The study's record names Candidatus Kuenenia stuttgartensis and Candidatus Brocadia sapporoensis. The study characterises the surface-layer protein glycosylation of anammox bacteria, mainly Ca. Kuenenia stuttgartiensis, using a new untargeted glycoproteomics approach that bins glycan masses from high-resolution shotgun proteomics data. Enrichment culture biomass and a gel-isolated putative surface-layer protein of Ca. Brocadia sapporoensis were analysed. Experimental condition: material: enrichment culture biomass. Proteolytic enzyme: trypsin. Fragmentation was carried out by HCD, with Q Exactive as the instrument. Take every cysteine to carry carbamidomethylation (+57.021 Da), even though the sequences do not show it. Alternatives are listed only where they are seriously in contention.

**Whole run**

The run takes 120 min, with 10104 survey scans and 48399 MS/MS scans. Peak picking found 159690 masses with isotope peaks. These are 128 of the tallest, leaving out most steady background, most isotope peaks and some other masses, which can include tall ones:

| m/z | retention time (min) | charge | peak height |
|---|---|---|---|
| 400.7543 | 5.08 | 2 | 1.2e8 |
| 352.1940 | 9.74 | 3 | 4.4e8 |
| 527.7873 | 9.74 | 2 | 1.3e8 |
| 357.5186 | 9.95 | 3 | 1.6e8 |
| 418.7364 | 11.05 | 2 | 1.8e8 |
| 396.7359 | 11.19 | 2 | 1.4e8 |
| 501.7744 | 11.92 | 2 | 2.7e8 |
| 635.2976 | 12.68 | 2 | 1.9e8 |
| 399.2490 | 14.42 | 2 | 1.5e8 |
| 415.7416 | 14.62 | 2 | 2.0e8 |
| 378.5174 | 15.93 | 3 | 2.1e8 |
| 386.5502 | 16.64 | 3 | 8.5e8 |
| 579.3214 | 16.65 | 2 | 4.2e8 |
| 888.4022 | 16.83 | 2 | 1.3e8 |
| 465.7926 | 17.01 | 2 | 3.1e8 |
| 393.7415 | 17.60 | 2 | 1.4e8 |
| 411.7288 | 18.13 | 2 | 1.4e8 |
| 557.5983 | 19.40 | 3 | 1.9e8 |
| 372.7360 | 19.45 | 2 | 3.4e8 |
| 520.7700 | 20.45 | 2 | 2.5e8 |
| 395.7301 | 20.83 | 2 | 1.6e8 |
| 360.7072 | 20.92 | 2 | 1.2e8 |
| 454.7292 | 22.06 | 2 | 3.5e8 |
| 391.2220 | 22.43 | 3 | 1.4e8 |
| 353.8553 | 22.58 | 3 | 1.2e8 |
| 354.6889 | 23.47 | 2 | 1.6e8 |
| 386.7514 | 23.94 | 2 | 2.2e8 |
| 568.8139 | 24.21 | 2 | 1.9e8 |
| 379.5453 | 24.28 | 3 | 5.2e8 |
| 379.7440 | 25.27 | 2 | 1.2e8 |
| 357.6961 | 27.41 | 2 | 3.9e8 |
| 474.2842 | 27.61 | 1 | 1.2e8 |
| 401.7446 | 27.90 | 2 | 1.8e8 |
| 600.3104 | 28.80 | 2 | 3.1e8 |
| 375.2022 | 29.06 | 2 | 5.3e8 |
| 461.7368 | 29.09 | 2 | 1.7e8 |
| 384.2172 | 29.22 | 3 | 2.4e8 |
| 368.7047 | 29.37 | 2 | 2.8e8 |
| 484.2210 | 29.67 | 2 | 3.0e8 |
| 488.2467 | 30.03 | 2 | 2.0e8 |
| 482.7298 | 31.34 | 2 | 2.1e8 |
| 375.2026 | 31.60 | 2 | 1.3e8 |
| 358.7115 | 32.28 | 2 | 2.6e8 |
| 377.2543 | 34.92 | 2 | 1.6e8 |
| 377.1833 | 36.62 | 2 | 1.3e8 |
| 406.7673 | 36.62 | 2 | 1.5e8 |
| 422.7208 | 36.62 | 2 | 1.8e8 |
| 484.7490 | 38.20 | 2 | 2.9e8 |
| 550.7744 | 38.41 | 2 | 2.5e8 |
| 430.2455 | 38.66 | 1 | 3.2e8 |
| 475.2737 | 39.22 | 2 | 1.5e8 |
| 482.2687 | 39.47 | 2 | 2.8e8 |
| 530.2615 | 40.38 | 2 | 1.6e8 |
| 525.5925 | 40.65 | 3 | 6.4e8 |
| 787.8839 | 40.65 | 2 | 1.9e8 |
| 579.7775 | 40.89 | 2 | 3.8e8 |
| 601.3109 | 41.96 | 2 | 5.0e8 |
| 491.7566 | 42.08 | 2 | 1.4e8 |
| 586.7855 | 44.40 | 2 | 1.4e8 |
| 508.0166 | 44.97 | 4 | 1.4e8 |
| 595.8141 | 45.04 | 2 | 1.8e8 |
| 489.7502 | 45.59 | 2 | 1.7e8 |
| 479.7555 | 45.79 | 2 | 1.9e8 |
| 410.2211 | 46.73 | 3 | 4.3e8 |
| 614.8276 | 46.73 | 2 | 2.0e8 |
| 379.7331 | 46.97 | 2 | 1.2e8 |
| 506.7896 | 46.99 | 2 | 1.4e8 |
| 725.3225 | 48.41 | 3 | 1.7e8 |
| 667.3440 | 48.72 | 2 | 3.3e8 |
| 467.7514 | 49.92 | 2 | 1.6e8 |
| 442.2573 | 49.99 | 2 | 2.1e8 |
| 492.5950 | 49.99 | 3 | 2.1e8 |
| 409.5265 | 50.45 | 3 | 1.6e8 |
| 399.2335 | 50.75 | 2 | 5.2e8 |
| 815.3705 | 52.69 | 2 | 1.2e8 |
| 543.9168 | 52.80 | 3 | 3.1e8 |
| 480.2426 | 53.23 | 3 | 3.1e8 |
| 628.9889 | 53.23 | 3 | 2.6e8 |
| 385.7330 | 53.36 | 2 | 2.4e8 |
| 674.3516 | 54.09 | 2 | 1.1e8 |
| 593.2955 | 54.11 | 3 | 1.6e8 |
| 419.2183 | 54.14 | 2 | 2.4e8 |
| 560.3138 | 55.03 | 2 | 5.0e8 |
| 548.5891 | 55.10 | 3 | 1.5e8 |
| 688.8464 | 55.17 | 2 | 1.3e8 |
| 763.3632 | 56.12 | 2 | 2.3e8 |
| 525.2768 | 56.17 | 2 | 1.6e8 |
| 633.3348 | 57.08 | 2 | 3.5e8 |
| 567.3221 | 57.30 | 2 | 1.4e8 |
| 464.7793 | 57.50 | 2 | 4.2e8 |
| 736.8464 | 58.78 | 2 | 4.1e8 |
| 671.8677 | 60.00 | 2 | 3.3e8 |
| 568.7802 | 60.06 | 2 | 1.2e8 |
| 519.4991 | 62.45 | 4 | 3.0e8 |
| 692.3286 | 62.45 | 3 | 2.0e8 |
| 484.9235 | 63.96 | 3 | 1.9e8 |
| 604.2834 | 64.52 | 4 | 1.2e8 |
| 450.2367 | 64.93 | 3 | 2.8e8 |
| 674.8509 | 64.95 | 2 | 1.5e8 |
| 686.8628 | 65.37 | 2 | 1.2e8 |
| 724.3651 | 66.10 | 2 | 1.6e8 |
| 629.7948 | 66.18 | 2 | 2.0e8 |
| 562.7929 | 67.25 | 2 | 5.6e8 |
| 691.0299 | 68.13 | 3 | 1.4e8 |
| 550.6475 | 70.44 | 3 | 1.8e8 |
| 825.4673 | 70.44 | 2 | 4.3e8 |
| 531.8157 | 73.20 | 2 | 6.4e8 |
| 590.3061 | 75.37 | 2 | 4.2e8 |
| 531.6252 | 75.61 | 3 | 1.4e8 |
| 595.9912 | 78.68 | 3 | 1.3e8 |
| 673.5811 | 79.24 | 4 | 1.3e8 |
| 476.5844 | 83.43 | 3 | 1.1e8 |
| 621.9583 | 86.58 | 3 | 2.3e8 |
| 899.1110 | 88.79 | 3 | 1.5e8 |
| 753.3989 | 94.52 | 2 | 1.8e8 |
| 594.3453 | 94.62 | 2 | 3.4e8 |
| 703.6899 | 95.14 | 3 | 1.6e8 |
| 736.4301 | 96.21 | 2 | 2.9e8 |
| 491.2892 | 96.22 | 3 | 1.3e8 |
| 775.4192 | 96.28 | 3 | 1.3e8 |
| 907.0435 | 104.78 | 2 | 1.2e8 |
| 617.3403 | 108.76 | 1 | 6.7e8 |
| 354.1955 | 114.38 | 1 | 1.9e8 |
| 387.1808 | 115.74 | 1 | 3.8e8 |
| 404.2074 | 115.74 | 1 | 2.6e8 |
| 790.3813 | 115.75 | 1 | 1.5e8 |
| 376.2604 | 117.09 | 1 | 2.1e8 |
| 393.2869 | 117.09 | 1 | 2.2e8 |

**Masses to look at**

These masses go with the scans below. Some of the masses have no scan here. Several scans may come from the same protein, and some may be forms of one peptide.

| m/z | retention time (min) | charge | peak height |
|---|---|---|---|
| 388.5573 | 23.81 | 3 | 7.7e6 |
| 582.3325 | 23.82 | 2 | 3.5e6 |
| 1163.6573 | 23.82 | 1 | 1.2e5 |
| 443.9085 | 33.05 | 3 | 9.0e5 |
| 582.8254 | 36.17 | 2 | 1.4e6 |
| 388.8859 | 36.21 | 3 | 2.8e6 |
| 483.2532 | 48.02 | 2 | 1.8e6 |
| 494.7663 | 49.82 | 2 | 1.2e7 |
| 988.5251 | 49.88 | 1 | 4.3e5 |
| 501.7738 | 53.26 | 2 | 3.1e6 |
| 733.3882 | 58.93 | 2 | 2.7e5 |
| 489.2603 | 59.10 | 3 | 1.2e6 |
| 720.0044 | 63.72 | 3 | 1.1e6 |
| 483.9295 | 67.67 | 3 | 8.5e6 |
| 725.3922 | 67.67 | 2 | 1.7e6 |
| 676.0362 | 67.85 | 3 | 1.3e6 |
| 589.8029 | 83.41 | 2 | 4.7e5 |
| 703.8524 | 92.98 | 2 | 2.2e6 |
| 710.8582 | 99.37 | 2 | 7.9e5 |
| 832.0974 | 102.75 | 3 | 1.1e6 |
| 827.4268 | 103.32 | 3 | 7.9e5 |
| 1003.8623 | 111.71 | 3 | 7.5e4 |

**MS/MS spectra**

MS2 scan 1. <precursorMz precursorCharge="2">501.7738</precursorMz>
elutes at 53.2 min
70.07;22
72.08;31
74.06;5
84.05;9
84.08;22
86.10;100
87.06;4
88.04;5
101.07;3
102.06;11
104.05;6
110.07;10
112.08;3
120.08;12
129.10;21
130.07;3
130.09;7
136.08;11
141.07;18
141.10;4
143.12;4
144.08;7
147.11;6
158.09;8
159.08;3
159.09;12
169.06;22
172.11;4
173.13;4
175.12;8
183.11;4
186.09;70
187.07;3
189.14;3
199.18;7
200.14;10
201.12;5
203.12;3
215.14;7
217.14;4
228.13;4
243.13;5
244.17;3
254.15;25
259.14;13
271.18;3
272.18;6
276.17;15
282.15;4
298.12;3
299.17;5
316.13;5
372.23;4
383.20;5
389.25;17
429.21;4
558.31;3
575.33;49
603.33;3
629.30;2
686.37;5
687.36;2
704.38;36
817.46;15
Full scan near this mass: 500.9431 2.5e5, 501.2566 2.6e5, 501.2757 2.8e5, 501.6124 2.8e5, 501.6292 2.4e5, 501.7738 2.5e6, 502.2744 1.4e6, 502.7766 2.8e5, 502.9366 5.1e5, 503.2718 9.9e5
Best match: ANIEWISR(+14.02) [favoured]
Protein: Hypothetical (Tetraheme) protein (KSMBR1_1463, Q1PZE9, Kuenenia stuttgartiensis), if the peptide is right
Fragment matches: 84.05 immonium E-18, 86.10 immonium L/I, 87.06 immonium N, 102.06 immonium E, 158.09 a2, 159.09 immonium W, 169.06 b2-17, 172.11 y1-17, 173.13 internal-IS-28, 183.11 internal-IS-18, 186.09 b2, 189.14 y1, 200.14 internal-NI-28, 201.12 internal-IS, 215.14 internal-IE-28, 228.13 internal-NI, 243.13 internal-IE, 259.14 y2-17, 271.18 a3, 276.17 y2, 282.15 b3-17, 298.12 internal-EW-18, 299.17 b3, 316.13 internal-EW, 372.23 y3-17, 389.25 y3, 429.21 internal-IEW, 558.31 y4-17, 575.33 y4, 686.37 y5-18, 704.38 y5, 817.46 y6

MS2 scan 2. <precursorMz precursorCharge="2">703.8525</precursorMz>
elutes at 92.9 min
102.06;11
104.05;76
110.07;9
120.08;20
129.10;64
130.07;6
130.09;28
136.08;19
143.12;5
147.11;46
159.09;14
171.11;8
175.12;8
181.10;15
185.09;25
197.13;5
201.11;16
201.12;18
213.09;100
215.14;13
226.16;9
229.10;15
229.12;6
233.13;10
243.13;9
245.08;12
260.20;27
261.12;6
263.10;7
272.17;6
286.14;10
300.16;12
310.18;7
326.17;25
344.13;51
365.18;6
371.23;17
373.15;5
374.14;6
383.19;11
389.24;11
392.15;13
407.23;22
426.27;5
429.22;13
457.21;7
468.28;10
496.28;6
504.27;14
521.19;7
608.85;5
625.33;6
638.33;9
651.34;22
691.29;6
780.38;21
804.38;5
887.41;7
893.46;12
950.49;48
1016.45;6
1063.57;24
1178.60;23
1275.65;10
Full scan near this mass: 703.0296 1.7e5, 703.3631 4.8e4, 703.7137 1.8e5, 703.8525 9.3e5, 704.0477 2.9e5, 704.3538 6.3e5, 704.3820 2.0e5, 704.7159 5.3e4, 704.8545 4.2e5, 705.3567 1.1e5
Best match: MPDLGLEFDEIK [secure]
Protein: Hypothetical (Tetraheme) protein (KSMBR1_1463, Q1PZE9, Kuenenia stuttgartiensis)
Fragment matches: 102.06 immonium E, 104.05 immonium M, 120.08 immonium F, 129.10 y1-18, 130.09 y1-17, 143.12 internal-LG-28, 147.11 y1, 171.11 internal-LG, 185.09 internal-PD-28, 201.11 a2, 201.12 internal-DL-28, 213.09 internal-PD, 215.14 internal-LE-28, 229.10 b2, 229.12 internal-DL, 243.13 internal-LE, 245.08 internal-DE, 260.20 y2, 263.10 internal-FD, 286.14 internal-DLG, 300.16 internal-GLE, 326.17 internal-PDL, 344.13 b3, 371.23 y3-18, 374.14 internal-EFD-18, 383.19 internal-PDLG, 389.24 y3, 392.15 internal-EFD, 429.22 a4, 457.21 b4, 496.28 internal-PDLGL, 504.27 y4, 521.19 internal-EFDE, 638.33 y11^2+, 651.34 y5, 780.38 y6, 893.46 y7, 950.49 y8, 1063.57 y9, 1178.60 y10, 1275.65 y11

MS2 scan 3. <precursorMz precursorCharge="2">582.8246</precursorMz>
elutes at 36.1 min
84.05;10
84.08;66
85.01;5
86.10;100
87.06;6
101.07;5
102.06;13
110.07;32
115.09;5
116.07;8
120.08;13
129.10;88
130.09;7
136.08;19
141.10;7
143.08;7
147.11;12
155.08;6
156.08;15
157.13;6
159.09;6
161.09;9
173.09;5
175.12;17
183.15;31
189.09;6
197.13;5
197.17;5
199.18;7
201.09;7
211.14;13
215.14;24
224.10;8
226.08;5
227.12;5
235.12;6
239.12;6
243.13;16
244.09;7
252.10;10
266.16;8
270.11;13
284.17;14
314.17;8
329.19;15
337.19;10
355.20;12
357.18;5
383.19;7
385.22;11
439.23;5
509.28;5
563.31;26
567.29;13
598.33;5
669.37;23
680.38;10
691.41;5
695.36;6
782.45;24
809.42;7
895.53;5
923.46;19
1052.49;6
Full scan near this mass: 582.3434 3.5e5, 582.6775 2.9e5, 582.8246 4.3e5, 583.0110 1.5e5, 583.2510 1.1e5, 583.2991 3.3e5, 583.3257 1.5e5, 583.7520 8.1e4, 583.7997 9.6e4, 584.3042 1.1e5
Best match: N(+0.98)GPILANVTHK [probable]
Protein: Hypothetical (Tetraheme) protein (KSMBR1_1463, Q1PZE9, Kuenenia stuttgartiensis)
Fragment matches: 84.08 immonium K-17, 86.10 immonium L/I, 87.06 immonium N, 110.07 immonium H, 129.10 y1-18, 130.09 y1-17, 147.11 y1, 252.10 b3-18, 266.16 y2-18, 270.11 b3, 284.17 y2, 355.20 a4, 383.19 b4, 385.22 y3, 598.33 y5, 669.37 y6, 782.45 y7, 895.53 y8

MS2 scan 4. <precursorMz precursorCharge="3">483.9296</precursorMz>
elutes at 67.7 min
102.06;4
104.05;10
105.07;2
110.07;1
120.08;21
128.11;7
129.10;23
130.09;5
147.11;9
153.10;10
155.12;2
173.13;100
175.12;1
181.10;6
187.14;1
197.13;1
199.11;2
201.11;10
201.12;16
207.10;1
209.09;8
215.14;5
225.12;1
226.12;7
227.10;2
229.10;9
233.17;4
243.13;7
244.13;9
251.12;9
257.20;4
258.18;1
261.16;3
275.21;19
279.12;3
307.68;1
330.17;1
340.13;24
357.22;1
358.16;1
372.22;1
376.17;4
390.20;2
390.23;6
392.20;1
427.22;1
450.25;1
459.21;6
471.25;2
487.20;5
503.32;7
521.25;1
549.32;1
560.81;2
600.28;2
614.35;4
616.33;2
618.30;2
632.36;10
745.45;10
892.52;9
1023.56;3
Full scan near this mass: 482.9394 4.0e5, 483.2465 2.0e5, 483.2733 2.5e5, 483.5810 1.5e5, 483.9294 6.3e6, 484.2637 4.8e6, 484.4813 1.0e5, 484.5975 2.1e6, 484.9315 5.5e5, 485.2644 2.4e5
Best match: SIEPMFLEIDKK [secure]
Protein: Hypothetical (Tetraheme) protein (KSMBR1_1463, Q1PZE9, Kuenenia stuttgartiensis)
Fragment matches: 102.06 immonium E, 104.05 immonium M, 120.08 immonium F, 129.10 y1-18, 130.09 y1-17, 147.11 y1, 173.13 a2, 199.11 internal-EP-28, 201.11 internal-PM-28, 201.12 b2, 209.09 internal-EP-18, 215.14 internal-IE-28, 225.12 internal-IE-18, 227.10 internal-EP, 229.10 internal-PM, 233.17 internal-FL-28, 243.13 internal-IE, 244.13 internal-DK, 251.12 internal-MF-28, 257.20 y2-18, 258.18 y2-17, 261.16 internal-FL, 275.21 y2, 279.12 internal-MF, 307.68 y5-18^2+, 330.17 b3, 357.22 internal-IDK, 372.22 y3-18, 376.17 internal-PMF, 390.23 y3, 392.20 internal-MFL, 427.22 b4, 471.25 internal-LEID, 503.32 y4, 521.25 internal-MFLE, 560.81 y9^2+, 614.35 y5-18, 616.33 y10-18^2+, 618.30 internal-PMFLE, 632.36 y5, 745.45 y6, 892.52 y7, 1023.56 y8

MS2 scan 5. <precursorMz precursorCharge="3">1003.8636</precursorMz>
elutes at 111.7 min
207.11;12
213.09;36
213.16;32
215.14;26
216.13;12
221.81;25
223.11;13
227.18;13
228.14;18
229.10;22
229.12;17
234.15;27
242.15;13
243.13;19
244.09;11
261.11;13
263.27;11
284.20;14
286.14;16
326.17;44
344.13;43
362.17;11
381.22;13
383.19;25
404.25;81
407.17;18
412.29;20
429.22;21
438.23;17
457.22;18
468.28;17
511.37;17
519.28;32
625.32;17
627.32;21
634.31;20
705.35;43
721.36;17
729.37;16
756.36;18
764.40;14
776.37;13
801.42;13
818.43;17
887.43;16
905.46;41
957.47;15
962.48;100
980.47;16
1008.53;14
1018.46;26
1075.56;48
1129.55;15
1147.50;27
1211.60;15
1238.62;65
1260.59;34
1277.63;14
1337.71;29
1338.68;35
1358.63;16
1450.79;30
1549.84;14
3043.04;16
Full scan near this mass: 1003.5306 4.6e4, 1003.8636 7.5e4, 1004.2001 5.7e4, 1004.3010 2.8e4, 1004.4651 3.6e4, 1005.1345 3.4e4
Best match: MPDLGLEFDEIKAVIVYLGSIADDGLSK selected as M+1 [secure]
Protein: Hypothetical (Tetraheme) protein (KSMBR1_1463, Q1PZE9, Kuenenia stuttgartiensis)
Fragment matches: 213.09 internal-PD, 213.16 internal-VI, 215.14 internal-LE-28, 216.13 y2-18, 229.10 b2, 229.12 internal-DL, 234.15 y2, 243.13 internal-LE, 284.20 internal-LGL, 286.14 internal-DLG, 326.17 internal-PDL, 344.13 b3, 383.19 internal-PDLG, 404.25 y4, 412.29 internal-IKAV, 429.22 a4, 457.22 b4, 519.28 y5, 625.32 internal-PDLGLE, 627.32 b6, 634.31 y6, 705.35 y7, 721.36 b13-18^2+, 756.36 b7, 818.43 y8, 905.46 y9, 962.48 y10, 1018.46 b9, 1075.56 y11, 1147.50 b10, 1238.62 y12, 1260.59 b11, 1337.71 y13, 1450.79 y14, 1549.84 y15

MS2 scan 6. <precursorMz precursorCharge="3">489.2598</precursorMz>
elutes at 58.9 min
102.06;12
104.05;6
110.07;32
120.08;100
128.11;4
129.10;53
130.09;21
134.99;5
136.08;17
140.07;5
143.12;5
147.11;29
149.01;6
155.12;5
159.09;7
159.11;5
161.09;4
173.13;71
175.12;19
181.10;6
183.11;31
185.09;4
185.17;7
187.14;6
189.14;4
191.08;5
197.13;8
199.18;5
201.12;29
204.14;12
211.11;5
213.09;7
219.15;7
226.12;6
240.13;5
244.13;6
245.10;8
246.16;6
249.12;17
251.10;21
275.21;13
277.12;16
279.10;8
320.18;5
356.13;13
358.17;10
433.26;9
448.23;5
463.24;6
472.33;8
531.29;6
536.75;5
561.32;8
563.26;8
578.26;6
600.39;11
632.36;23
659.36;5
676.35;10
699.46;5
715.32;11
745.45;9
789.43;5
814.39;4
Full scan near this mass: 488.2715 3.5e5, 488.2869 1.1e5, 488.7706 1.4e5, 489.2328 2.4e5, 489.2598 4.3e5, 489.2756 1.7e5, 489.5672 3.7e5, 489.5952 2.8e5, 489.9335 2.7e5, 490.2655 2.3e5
Compared with scan 4, the neutral mass is about 15.99 Da heavier. Recurring here: scan 4's b2, y1, y2, y5 and y6.
Best match: SIEPM(+15.99)FLEIDKK [probable]
Protein: Hypothetical (Tetraheme) protein (KSMBR1_1463, Q1PZE9, Kuenenia stuttgartiensis)
Fragment matches: 102.06 immonium E, 104.05 immonium M, 120.08 immonium F, 129.10 y1-18, 130.09 y1-17, 147.11 y1, 173.13 a2, 183.11 b2-18, 201.12 b2, 244.13 internal-DK, 245.10 internal-PM(+15.99), 275.21 y2, 632.36 y5, 745.45 y6

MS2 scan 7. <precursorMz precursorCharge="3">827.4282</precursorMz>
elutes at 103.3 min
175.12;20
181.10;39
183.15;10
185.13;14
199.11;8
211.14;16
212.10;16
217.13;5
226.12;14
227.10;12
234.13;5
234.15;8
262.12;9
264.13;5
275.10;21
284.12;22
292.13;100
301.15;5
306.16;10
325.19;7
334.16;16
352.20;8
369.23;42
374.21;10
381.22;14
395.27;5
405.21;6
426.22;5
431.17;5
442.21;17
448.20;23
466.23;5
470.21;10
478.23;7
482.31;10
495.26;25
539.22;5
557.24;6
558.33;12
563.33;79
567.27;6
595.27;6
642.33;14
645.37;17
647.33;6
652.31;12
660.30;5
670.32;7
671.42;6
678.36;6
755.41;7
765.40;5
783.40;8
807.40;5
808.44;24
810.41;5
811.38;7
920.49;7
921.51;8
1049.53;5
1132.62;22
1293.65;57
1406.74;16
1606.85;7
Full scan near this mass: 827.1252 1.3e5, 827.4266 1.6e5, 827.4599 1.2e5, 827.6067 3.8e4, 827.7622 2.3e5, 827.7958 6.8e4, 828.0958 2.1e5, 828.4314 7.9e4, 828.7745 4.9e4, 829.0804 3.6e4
Best match: YQIPEGWSILPFELEDPYKR [secure]
Protein: Hypothetical (Tetraheme) protein (KSMBR1_1463, Q1PZE9, Kuenenia stuttgartiensis)
Fragment matches: 175.12 y1, 264.13 a2, 275.10 b2-17, 284.12 internal-PEG, 292.13 b2, 405.21 b3, 470.21 internal-PEGW, 557.24 internal-PEGWS, 563.33 y4, 647.33 y10^2+, 670.32 b6-18, 678.36 y5, 807.40 y6, 920.49 y7, 1049.53 y8, 1293.65 y10, 1406.74 y11, 1606.85 y13

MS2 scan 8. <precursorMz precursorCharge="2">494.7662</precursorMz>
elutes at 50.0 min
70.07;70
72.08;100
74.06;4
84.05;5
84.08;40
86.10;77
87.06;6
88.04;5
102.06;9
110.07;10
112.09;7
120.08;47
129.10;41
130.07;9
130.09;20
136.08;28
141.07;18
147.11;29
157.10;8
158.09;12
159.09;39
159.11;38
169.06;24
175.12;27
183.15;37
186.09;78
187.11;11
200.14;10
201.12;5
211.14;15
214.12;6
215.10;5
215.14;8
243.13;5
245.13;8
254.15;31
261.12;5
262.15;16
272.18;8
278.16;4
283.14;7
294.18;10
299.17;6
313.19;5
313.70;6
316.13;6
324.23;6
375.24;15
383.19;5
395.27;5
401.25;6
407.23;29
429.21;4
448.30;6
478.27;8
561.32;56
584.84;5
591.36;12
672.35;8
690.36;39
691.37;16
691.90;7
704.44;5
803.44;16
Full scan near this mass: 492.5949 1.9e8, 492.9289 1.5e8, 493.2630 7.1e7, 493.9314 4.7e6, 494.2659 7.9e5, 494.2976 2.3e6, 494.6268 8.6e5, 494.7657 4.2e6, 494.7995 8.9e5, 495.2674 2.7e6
Best match: ANIEWISR [secure]
Protein: Hypothetical (Tetraheme) protein (KSMBR1_1463, Q1PZE9, Kuenenia stuttgartiensis)
Fragment matches: 84.05 immonium E-18, 86.10 immonium L/I, 87.06 immonium N, 102.06 immonium E, 112.09 immonium R-17, 158.09 a2, 159.09 immonium W, 169.06 b2-17, 175.12 y1, 186.09 b2, 245.13 y2-17, 262.15 y2, 299.17 b3, 375.24 y3, 429.21 internal-IEW, 561.32 y4, 672.35 y5-18, 690.36 y5, 803.44 y6

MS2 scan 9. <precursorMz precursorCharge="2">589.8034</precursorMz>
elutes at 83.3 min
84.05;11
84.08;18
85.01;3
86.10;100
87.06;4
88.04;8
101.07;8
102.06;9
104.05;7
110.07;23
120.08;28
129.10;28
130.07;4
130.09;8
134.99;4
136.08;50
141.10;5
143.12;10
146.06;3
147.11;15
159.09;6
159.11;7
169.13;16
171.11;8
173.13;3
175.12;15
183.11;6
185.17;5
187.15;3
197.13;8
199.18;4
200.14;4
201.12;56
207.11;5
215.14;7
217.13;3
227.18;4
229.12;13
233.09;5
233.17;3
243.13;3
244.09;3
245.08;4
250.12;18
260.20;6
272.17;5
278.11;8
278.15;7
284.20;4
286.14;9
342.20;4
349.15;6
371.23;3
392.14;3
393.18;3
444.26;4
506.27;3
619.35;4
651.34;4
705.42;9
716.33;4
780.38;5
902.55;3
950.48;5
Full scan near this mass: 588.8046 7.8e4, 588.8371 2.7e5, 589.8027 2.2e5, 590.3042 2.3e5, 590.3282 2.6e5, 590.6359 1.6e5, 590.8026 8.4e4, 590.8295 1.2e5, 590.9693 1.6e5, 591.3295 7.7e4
Compared with scan 2, the neutral mass is about 228.10 Da lighter. The peaks in common include that scan's y1, y2, y5, y6 and y8. Moved by the same mass: scan 2's b4 to 229.12 (b2 here).
Best match: DLGLEFDEIK [favoured]
Protein: Hypothetical (Tetraheme) protein (KSMBR1_1463, Q1PZE9, Kuenenia stuttgartiensis), if the peptide is right
Fragment matches: 84.05 immonium E-18, 84.08 immonium K-17, 86.10 immonium L/I, 88.04 a1, 102.06 immonium E, 120.08 immonium F, 129.10 y1-18, 130.09 y1-17, 147.11 y1, 201.12 a2, 229.12 b2, 260.20 y2, 284.20 internal-LGL, 286.14 b3, 371.23 y3-18, 392.14 internal-EFD, 651.34 y5, 780.38 y6, 950.48 y8

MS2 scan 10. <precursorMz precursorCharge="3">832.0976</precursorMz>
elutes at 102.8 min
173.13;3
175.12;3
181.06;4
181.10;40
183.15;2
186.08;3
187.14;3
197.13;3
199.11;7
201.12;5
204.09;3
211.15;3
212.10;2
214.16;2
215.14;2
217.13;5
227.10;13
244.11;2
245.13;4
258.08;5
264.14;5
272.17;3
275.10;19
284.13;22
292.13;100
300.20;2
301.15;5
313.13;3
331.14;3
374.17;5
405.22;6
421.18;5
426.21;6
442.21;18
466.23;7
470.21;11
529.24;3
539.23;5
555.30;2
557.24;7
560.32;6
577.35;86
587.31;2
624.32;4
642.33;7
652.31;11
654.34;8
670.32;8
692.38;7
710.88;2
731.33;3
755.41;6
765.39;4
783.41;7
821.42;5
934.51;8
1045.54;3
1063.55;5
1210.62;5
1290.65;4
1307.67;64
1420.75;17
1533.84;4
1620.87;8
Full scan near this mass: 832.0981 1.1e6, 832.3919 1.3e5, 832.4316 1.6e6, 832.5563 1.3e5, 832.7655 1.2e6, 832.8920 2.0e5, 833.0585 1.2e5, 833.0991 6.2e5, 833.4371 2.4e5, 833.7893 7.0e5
Against scan 7, this peptide measures about 14.01 Da heavier. Shared peaks include that scan's b2, b3 and y1. Shifted by that mass: that scan's y4 to 577.35, y5 to 692.38, y6 to 821.42, y7 to 934.51, y8 to 1063.55.
Best match: YQIPEGWSILPFELEDPYK(+14.02)R [probable]
Protein: Hypothetical (Tetraheme) protein (KSMBR1_1463, Q1PZE9, Kuenenia stuttgartiensis)
Fragment matches: 173.13 internal-SI-28, 175.12 y1, 183.15 internal-IP-28, 199.11 internal-PE-28, 201.12 internal-SI, 211.15 internal-IP, 217.13 internal-PF-28, 227.10 internal-PE, 244.11 internal-GW, 245.13 internal-PF, 264.14 a2, 275.10 b2-17, 284.13 internal-PEG, 292.13 b2, 300.20 y2-17, 313.13 internal-GWS-18, 331.14 internal-GWS, 374.17 internal-PFE, 405.22 b3, 470.21 internal-PEGW, 557.24 internal-PEGWS, 560.32 y4-17, 577.35 y4, 654.34 y10^2+, 670.32 b6-18, 692.38 y5, 710.88 y11^2+, 731.33 internal-PFELED, 821.42 y6, 934.51 y7, 1045.54 y17^2+, 1063.55 y8, 1210.62 y9, 1290.65 y10-17, 1307.67 y10, 1420.75 y11, 1533.84 y12, 1620.87 y13

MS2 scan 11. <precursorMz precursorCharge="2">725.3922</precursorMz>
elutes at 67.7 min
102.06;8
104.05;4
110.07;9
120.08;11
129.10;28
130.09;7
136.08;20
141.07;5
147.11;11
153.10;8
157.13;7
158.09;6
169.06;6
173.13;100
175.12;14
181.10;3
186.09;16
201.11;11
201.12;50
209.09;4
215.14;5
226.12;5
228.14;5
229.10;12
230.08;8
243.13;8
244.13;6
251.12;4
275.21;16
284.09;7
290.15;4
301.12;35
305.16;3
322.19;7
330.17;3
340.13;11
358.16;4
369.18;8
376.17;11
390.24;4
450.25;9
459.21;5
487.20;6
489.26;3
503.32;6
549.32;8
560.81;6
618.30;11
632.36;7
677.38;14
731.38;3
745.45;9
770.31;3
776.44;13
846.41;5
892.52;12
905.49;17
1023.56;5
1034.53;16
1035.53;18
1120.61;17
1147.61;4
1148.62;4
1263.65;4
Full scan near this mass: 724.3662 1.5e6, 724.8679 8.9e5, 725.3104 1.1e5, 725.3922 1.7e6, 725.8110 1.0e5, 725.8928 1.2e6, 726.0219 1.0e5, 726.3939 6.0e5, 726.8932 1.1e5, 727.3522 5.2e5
Same neutral mass as scan 4, in a different charge state and at about the same time. Recurring here: scan 4's y2, y3, y4, y5, y6, y7, y8 and y9^2+.
Best match: SIEPMFLEIDKK [secure]
Protein: Hypothetical (Tetraheme) protein (KSMBR1_1463, Q1PZE9, Kuenenia stuttgartiensis)
Fragment matches: 102.06 immonium E, 104.05 immonium M, 120.08 immonium F, 129.10 y1-18, 130.09 y1-17, 147.11 y1, 173.13 a2, 201.12 b2, 275.21 y2, 330.17 b3, 358.16 internal-EID, 376.17 internal-PMF, 390.24 y3, 489.26 internal-PMFL, 503.32 y4, 560.81 y9^2+, 618.30 internal-PMFLE, 632.36 y5, 731.38 internal-PMFLEI, 745.45 y6, 892.52 y7, 1023.56 y8, 1120.61 y9
Probably co-isolated: ANDLEEVQVQFR/2 at m/z 724.36, with 175.12 y1, 186.09 b2, 301.12 b3, 322.19 y2, 450.25 y3, 549.32 y4, 677.38 y5, 776.44 y6, 905.49 y7, 1034.53 y8

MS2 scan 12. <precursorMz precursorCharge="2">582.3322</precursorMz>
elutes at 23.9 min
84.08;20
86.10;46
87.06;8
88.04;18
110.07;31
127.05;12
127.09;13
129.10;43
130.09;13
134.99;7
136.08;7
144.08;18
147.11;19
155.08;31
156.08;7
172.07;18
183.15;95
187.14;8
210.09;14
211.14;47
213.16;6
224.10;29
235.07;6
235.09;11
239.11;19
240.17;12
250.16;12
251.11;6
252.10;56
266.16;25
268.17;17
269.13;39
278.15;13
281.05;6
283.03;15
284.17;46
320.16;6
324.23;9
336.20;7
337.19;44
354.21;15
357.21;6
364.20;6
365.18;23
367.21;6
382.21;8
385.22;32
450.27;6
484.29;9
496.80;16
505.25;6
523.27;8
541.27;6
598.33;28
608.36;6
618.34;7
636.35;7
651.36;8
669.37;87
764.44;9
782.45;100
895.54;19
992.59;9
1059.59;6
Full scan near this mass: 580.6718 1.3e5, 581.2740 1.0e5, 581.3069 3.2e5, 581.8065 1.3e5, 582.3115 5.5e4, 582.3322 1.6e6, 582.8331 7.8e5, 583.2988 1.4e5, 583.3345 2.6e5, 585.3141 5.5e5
Relative to scan 3, this peptide measures about 0.98 Da lighter. Shared peaks include scan 3's y1, y2, y3, y5, y6, y7 and y8. Moved by the same mass: scan 3's b3 to 269.13, b4 to 382.21.
Best match: NGPILANVTHK [secure]
Protein: Hypothetical (Tetraheme) protein (KSMBR1_1463, Q1PZE9, Kuenenia stuttgartiensis)
Fragment matches: 84.08 immonium K-17, 86.10 immonium L/I, 87.06 a1, 110.07 immonium H, 127.09 internal-GP-28, 129.10 y1-18, 130.09 y1-17, 144.08 a2, 147.11 y1, 155.08 internal-GP, 172.07 b2, 183.15 internal-PI-28, 211.14 internal-PI, 239.11 internal-TH, 251.11 b3-18, 252.10 b3-17, 266.16 y2-18, 268.17 internal-GPI, 269.13 b3, 284.17 y2, 324.23 internal-PIL, 354.21 a4, 364.20 b4-18, 365.18 b4-17, 367.21 y3-18, 382.21 b4, 385.22 y3, 484.29 y4, 496.80 y9^2+, 598.33 y5, 651.36 y6-18, 669.37 y6, 764.44 y7-18, 782.45 y7, 895.54 y8, 992.59 y9

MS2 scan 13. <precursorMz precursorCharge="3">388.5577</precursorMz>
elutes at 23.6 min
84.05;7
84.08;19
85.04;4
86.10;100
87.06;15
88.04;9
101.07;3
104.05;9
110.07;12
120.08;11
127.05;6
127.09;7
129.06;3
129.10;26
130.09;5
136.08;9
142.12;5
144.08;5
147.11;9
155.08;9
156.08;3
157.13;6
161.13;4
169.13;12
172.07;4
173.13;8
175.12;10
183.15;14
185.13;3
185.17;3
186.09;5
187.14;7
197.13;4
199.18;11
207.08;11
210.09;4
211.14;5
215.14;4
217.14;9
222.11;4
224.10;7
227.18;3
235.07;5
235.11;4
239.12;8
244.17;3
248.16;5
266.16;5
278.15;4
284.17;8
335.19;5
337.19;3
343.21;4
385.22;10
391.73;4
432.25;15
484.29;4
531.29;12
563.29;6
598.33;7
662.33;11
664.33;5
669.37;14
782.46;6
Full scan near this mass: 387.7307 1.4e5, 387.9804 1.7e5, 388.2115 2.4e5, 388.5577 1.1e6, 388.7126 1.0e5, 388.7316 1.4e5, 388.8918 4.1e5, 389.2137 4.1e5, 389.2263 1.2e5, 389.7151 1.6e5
The same neutral mass as scan 12, in a different charge state and at about the same time. Recurring here: scan 12's b2, y1, y2, y3, y4, y5, y6 and y7.
Best match: NGPILANVTHK [secure]
Protein: Hypothetical (Tetraheme) protein (KSMBR1_1463, Q1PZE9, Kuenenia stuttgartiensis)
Fragment matches: 84.08 immonium K-17, 86.10 immonium L/I, 87.06 a1, 110.07 immonium H, 129.10 y1-18, 130.09 y1-17, 144.08 a2, 147.11 y1, 172.07 b2, 266.16 y2-18, 284.17 y2, 335.19 y6^2+, 385.22 y3, 391.73 y7^2+, 484.29 y4, 598.33 y5, 669.37 y6, 782.46 y7

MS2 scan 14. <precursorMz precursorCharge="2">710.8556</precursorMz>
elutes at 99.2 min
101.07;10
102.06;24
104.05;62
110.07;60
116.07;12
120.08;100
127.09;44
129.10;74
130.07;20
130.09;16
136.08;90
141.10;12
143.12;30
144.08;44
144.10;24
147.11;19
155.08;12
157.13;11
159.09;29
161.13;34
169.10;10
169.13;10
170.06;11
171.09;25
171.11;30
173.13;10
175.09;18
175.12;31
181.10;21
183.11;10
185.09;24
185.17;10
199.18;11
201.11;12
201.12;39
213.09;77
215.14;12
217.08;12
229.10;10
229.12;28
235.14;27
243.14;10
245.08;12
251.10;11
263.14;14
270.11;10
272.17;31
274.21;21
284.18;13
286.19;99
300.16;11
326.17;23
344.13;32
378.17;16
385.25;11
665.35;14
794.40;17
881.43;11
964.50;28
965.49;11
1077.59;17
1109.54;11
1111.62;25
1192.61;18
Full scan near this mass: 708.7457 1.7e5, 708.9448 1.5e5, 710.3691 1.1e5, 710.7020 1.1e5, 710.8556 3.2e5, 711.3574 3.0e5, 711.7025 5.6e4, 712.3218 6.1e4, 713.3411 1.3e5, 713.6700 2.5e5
Best match: MPDLGLEFDEIK(+14.02) [outside chance]; else MPDLGLEFDE(+14.02)IK [outside chance]
Protein: Hypothetical (Tetraheme) protein (KSMBR1_1463, Q1PZE9, Kuenenia stuttgartiensis), if the peptide is right
Fragment matches under the best match: 102.06 immonium E, 104.05 immonium M, 120.08 immonium F, 143.12 y1-18, 144.10 y1-17, 161.13 y1, 201.11 a2, 229.10 b2, 274.21 y2, 300.16 internal-GLE, 326.17 internal-PDL, 344.13 b3, 385.25 y3-18, 665.35 y5, 794.40 y6, 964.50 y8, 1077.59 y9, 1192.61 y10

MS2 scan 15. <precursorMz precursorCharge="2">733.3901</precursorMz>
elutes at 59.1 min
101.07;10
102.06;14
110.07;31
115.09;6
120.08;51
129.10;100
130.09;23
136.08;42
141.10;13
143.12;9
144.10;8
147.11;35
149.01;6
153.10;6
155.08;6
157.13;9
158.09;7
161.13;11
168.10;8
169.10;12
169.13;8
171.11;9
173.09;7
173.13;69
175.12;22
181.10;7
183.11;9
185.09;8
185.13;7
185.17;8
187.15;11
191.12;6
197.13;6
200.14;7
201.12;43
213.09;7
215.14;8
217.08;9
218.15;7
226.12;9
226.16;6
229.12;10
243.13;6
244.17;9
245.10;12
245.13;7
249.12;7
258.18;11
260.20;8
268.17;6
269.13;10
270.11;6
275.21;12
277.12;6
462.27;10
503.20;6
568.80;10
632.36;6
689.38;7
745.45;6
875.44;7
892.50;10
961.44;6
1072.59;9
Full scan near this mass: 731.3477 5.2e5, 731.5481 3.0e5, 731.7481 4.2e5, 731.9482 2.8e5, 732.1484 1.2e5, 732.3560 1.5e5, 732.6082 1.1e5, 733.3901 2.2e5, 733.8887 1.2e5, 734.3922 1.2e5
The same neutral mass as scan 6, at another charge and at about the same time. Shared peaks include that scan's b2, y1, y2, y5 and y6.
Best match: SIEPM(+15.99)FLEIDKK [secure]
Protein: Hypothetical (Tetraheme) protein (KSMBR1_1463, Q1PZE9, Kuenenia stuttgartiensis)
Fragment matches: 102.06 immonium E, 120.08 immonium F, 129.10 y1-18, 130.09 y1-17, 147.11 y1, 173.13 a2, 183.11 b2-18, 201.12 b2, 258.18 y2-17, 275.21 y2, 568.80 y9^2+, 632.36 y5, 745.45 y6, 892.50 y7

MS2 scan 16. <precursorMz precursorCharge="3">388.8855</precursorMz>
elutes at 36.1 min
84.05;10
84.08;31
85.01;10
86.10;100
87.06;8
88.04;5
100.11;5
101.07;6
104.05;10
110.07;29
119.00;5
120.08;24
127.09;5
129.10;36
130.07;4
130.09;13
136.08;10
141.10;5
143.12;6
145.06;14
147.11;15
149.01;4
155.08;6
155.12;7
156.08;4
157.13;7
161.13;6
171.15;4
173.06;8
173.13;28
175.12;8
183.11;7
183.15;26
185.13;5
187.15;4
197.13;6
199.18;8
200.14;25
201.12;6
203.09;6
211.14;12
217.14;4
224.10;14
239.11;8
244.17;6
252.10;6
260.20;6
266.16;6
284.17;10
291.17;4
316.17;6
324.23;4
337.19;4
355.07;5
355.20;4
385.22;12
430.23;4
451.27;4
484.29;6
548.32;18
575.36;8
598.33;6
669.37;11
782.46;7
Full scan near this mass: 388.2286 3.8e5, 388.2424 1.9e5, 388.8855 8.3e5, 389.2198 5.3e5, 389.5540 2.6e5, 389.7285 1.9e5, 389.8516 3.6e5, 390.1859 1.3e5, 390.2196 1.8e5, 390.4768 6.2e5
Same neutral mass as scan 3, at another charge and at about the same time. Recurring here: scan 3's y1, y2, y3, y5, y6 and y7.
Best match: N(+0.98)GPILANVTHK [probable]
Protein: Hypothetical (Tetraheme) protein (KSMBR1_1463, Q1PZE9, Kuenenia stuttgartiensis)
Fragment matches: 84.08 immonium K-17, 86.10 immonium L/I, 87.06 immonium N, 88.04 a1, 110.07 immonium H, 129.10 y1-18, 130.09 y1-17, 145.06 a2, 147.11 y1, 173.06 b2, 252.10 b3-18, 266.16 y2-18, 284.17 y2, 324.23 internal-PIL, 385.22 y3, 484.29 y4, 598.33 y5, 669.37 y6, 782.46 y7

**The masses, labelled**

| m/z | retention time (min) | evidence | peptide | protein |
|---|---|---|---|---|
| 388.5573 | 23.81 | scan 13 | NGPILANVTHK | Hypothetical (Tetraheme) protein (Q1PZE9) |
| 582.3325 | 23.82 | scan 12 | NGPILANVTHK | Hypothetical (Tetraheme) protein (Q1PZE9) |
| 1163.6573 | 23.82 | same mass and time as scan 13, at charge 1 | NGPILANVTHK | Hypothetical (Tetraheme) protein (Q1PZE9) |
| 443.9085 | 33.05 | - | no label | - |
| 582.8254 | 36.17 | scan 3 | N(+0.98)GPILANVTHK | Hypothetical (Tetraheme) protein (Q1PZE9) |
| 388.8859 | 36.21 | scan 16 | N(+0.98)GPILANVTHK | Hypothetical (Tetraheme) protein (Q1PZE9) |
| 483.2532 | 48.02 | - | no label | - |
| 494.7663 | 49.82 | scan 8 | ANIEWISR | Hypothetical (Tetraheme) protein (Q1PZE9) |
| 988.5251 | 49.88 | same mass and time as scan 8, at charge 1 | ANIEWISR | Hypothetical (Tetraheme) protein (Q1PZE9) |
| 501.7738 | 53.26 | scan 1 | ANIEWISR(+14.02) (uncertain) | Hypothetical (Tetraheme) protein (Q1PZE9), if the peptide is right |
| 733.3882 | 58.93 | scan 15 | SIEPM(+15.99)FLEIDKK | Hypothetical (Tetraheme) protein (Q1PZE9) |
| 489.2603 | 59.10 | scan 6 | SIEPM(+15.99)FLEIDKK | Hypothetical (Tetraheme) protein (Q1PZE9) |
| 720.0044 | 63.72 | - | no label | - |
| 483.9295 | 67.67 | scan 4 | SIEPMFLEIDKK | Hypothetical (Tetraheme) protein (Q1PZE9) |
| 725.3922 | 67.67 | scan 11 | SIEPMFLEIDKK | Hypothetical (Tetraheme) protein (Q1PZE9) |
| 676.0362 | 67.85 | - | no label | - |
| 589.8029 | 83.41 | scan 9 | DLGLEFDEIK (uncertain) | Hypothetical (Tetraheme) protein (Q1PZE9), if the peptide is right |
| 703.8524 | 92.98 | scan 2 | MPDLGLEFDEIK | Hypothetical (Tetraheme) protein (Q1PZE9) |
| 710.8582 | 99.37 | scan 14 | MPDLGLEFDEIK(+14.02) (only a guess) | Hypothetical (Tetraheme) protein (Q1PZE9), if the peptide is right |
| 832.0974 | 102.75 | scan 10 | YQIPEGWSILPFELEDPYK(+14.02)R | Hypothetical (Tetraheme) protein (Q1PZE9) |
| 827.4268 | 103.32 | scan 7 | YQIPEGWSILPFELEDPYKR | Hypothetical (Tetraheme) protein (Q1PZE9) |
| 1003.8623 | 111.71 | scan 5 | MPDLGLEFDEIKAVIVYLGSIADDGLSK selected as M+1 | Hypothetical (Tetraheme) protein (Q1PZE9) |

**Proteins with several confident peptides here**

- Scans 2, 3, 4, 5, 6, 7, 8, 10, 11, 12, 13, 15 and 16: 6 peptides of Hypothetical (Tetraheme) protein (KSMBR1_1463, Q1PZE9, Kuenenia stuttgartiensis). These scans cover residues 37-68, 71-89 and 103-130 of its 500 residues. Scans 1, 9 and 14 may belong here too.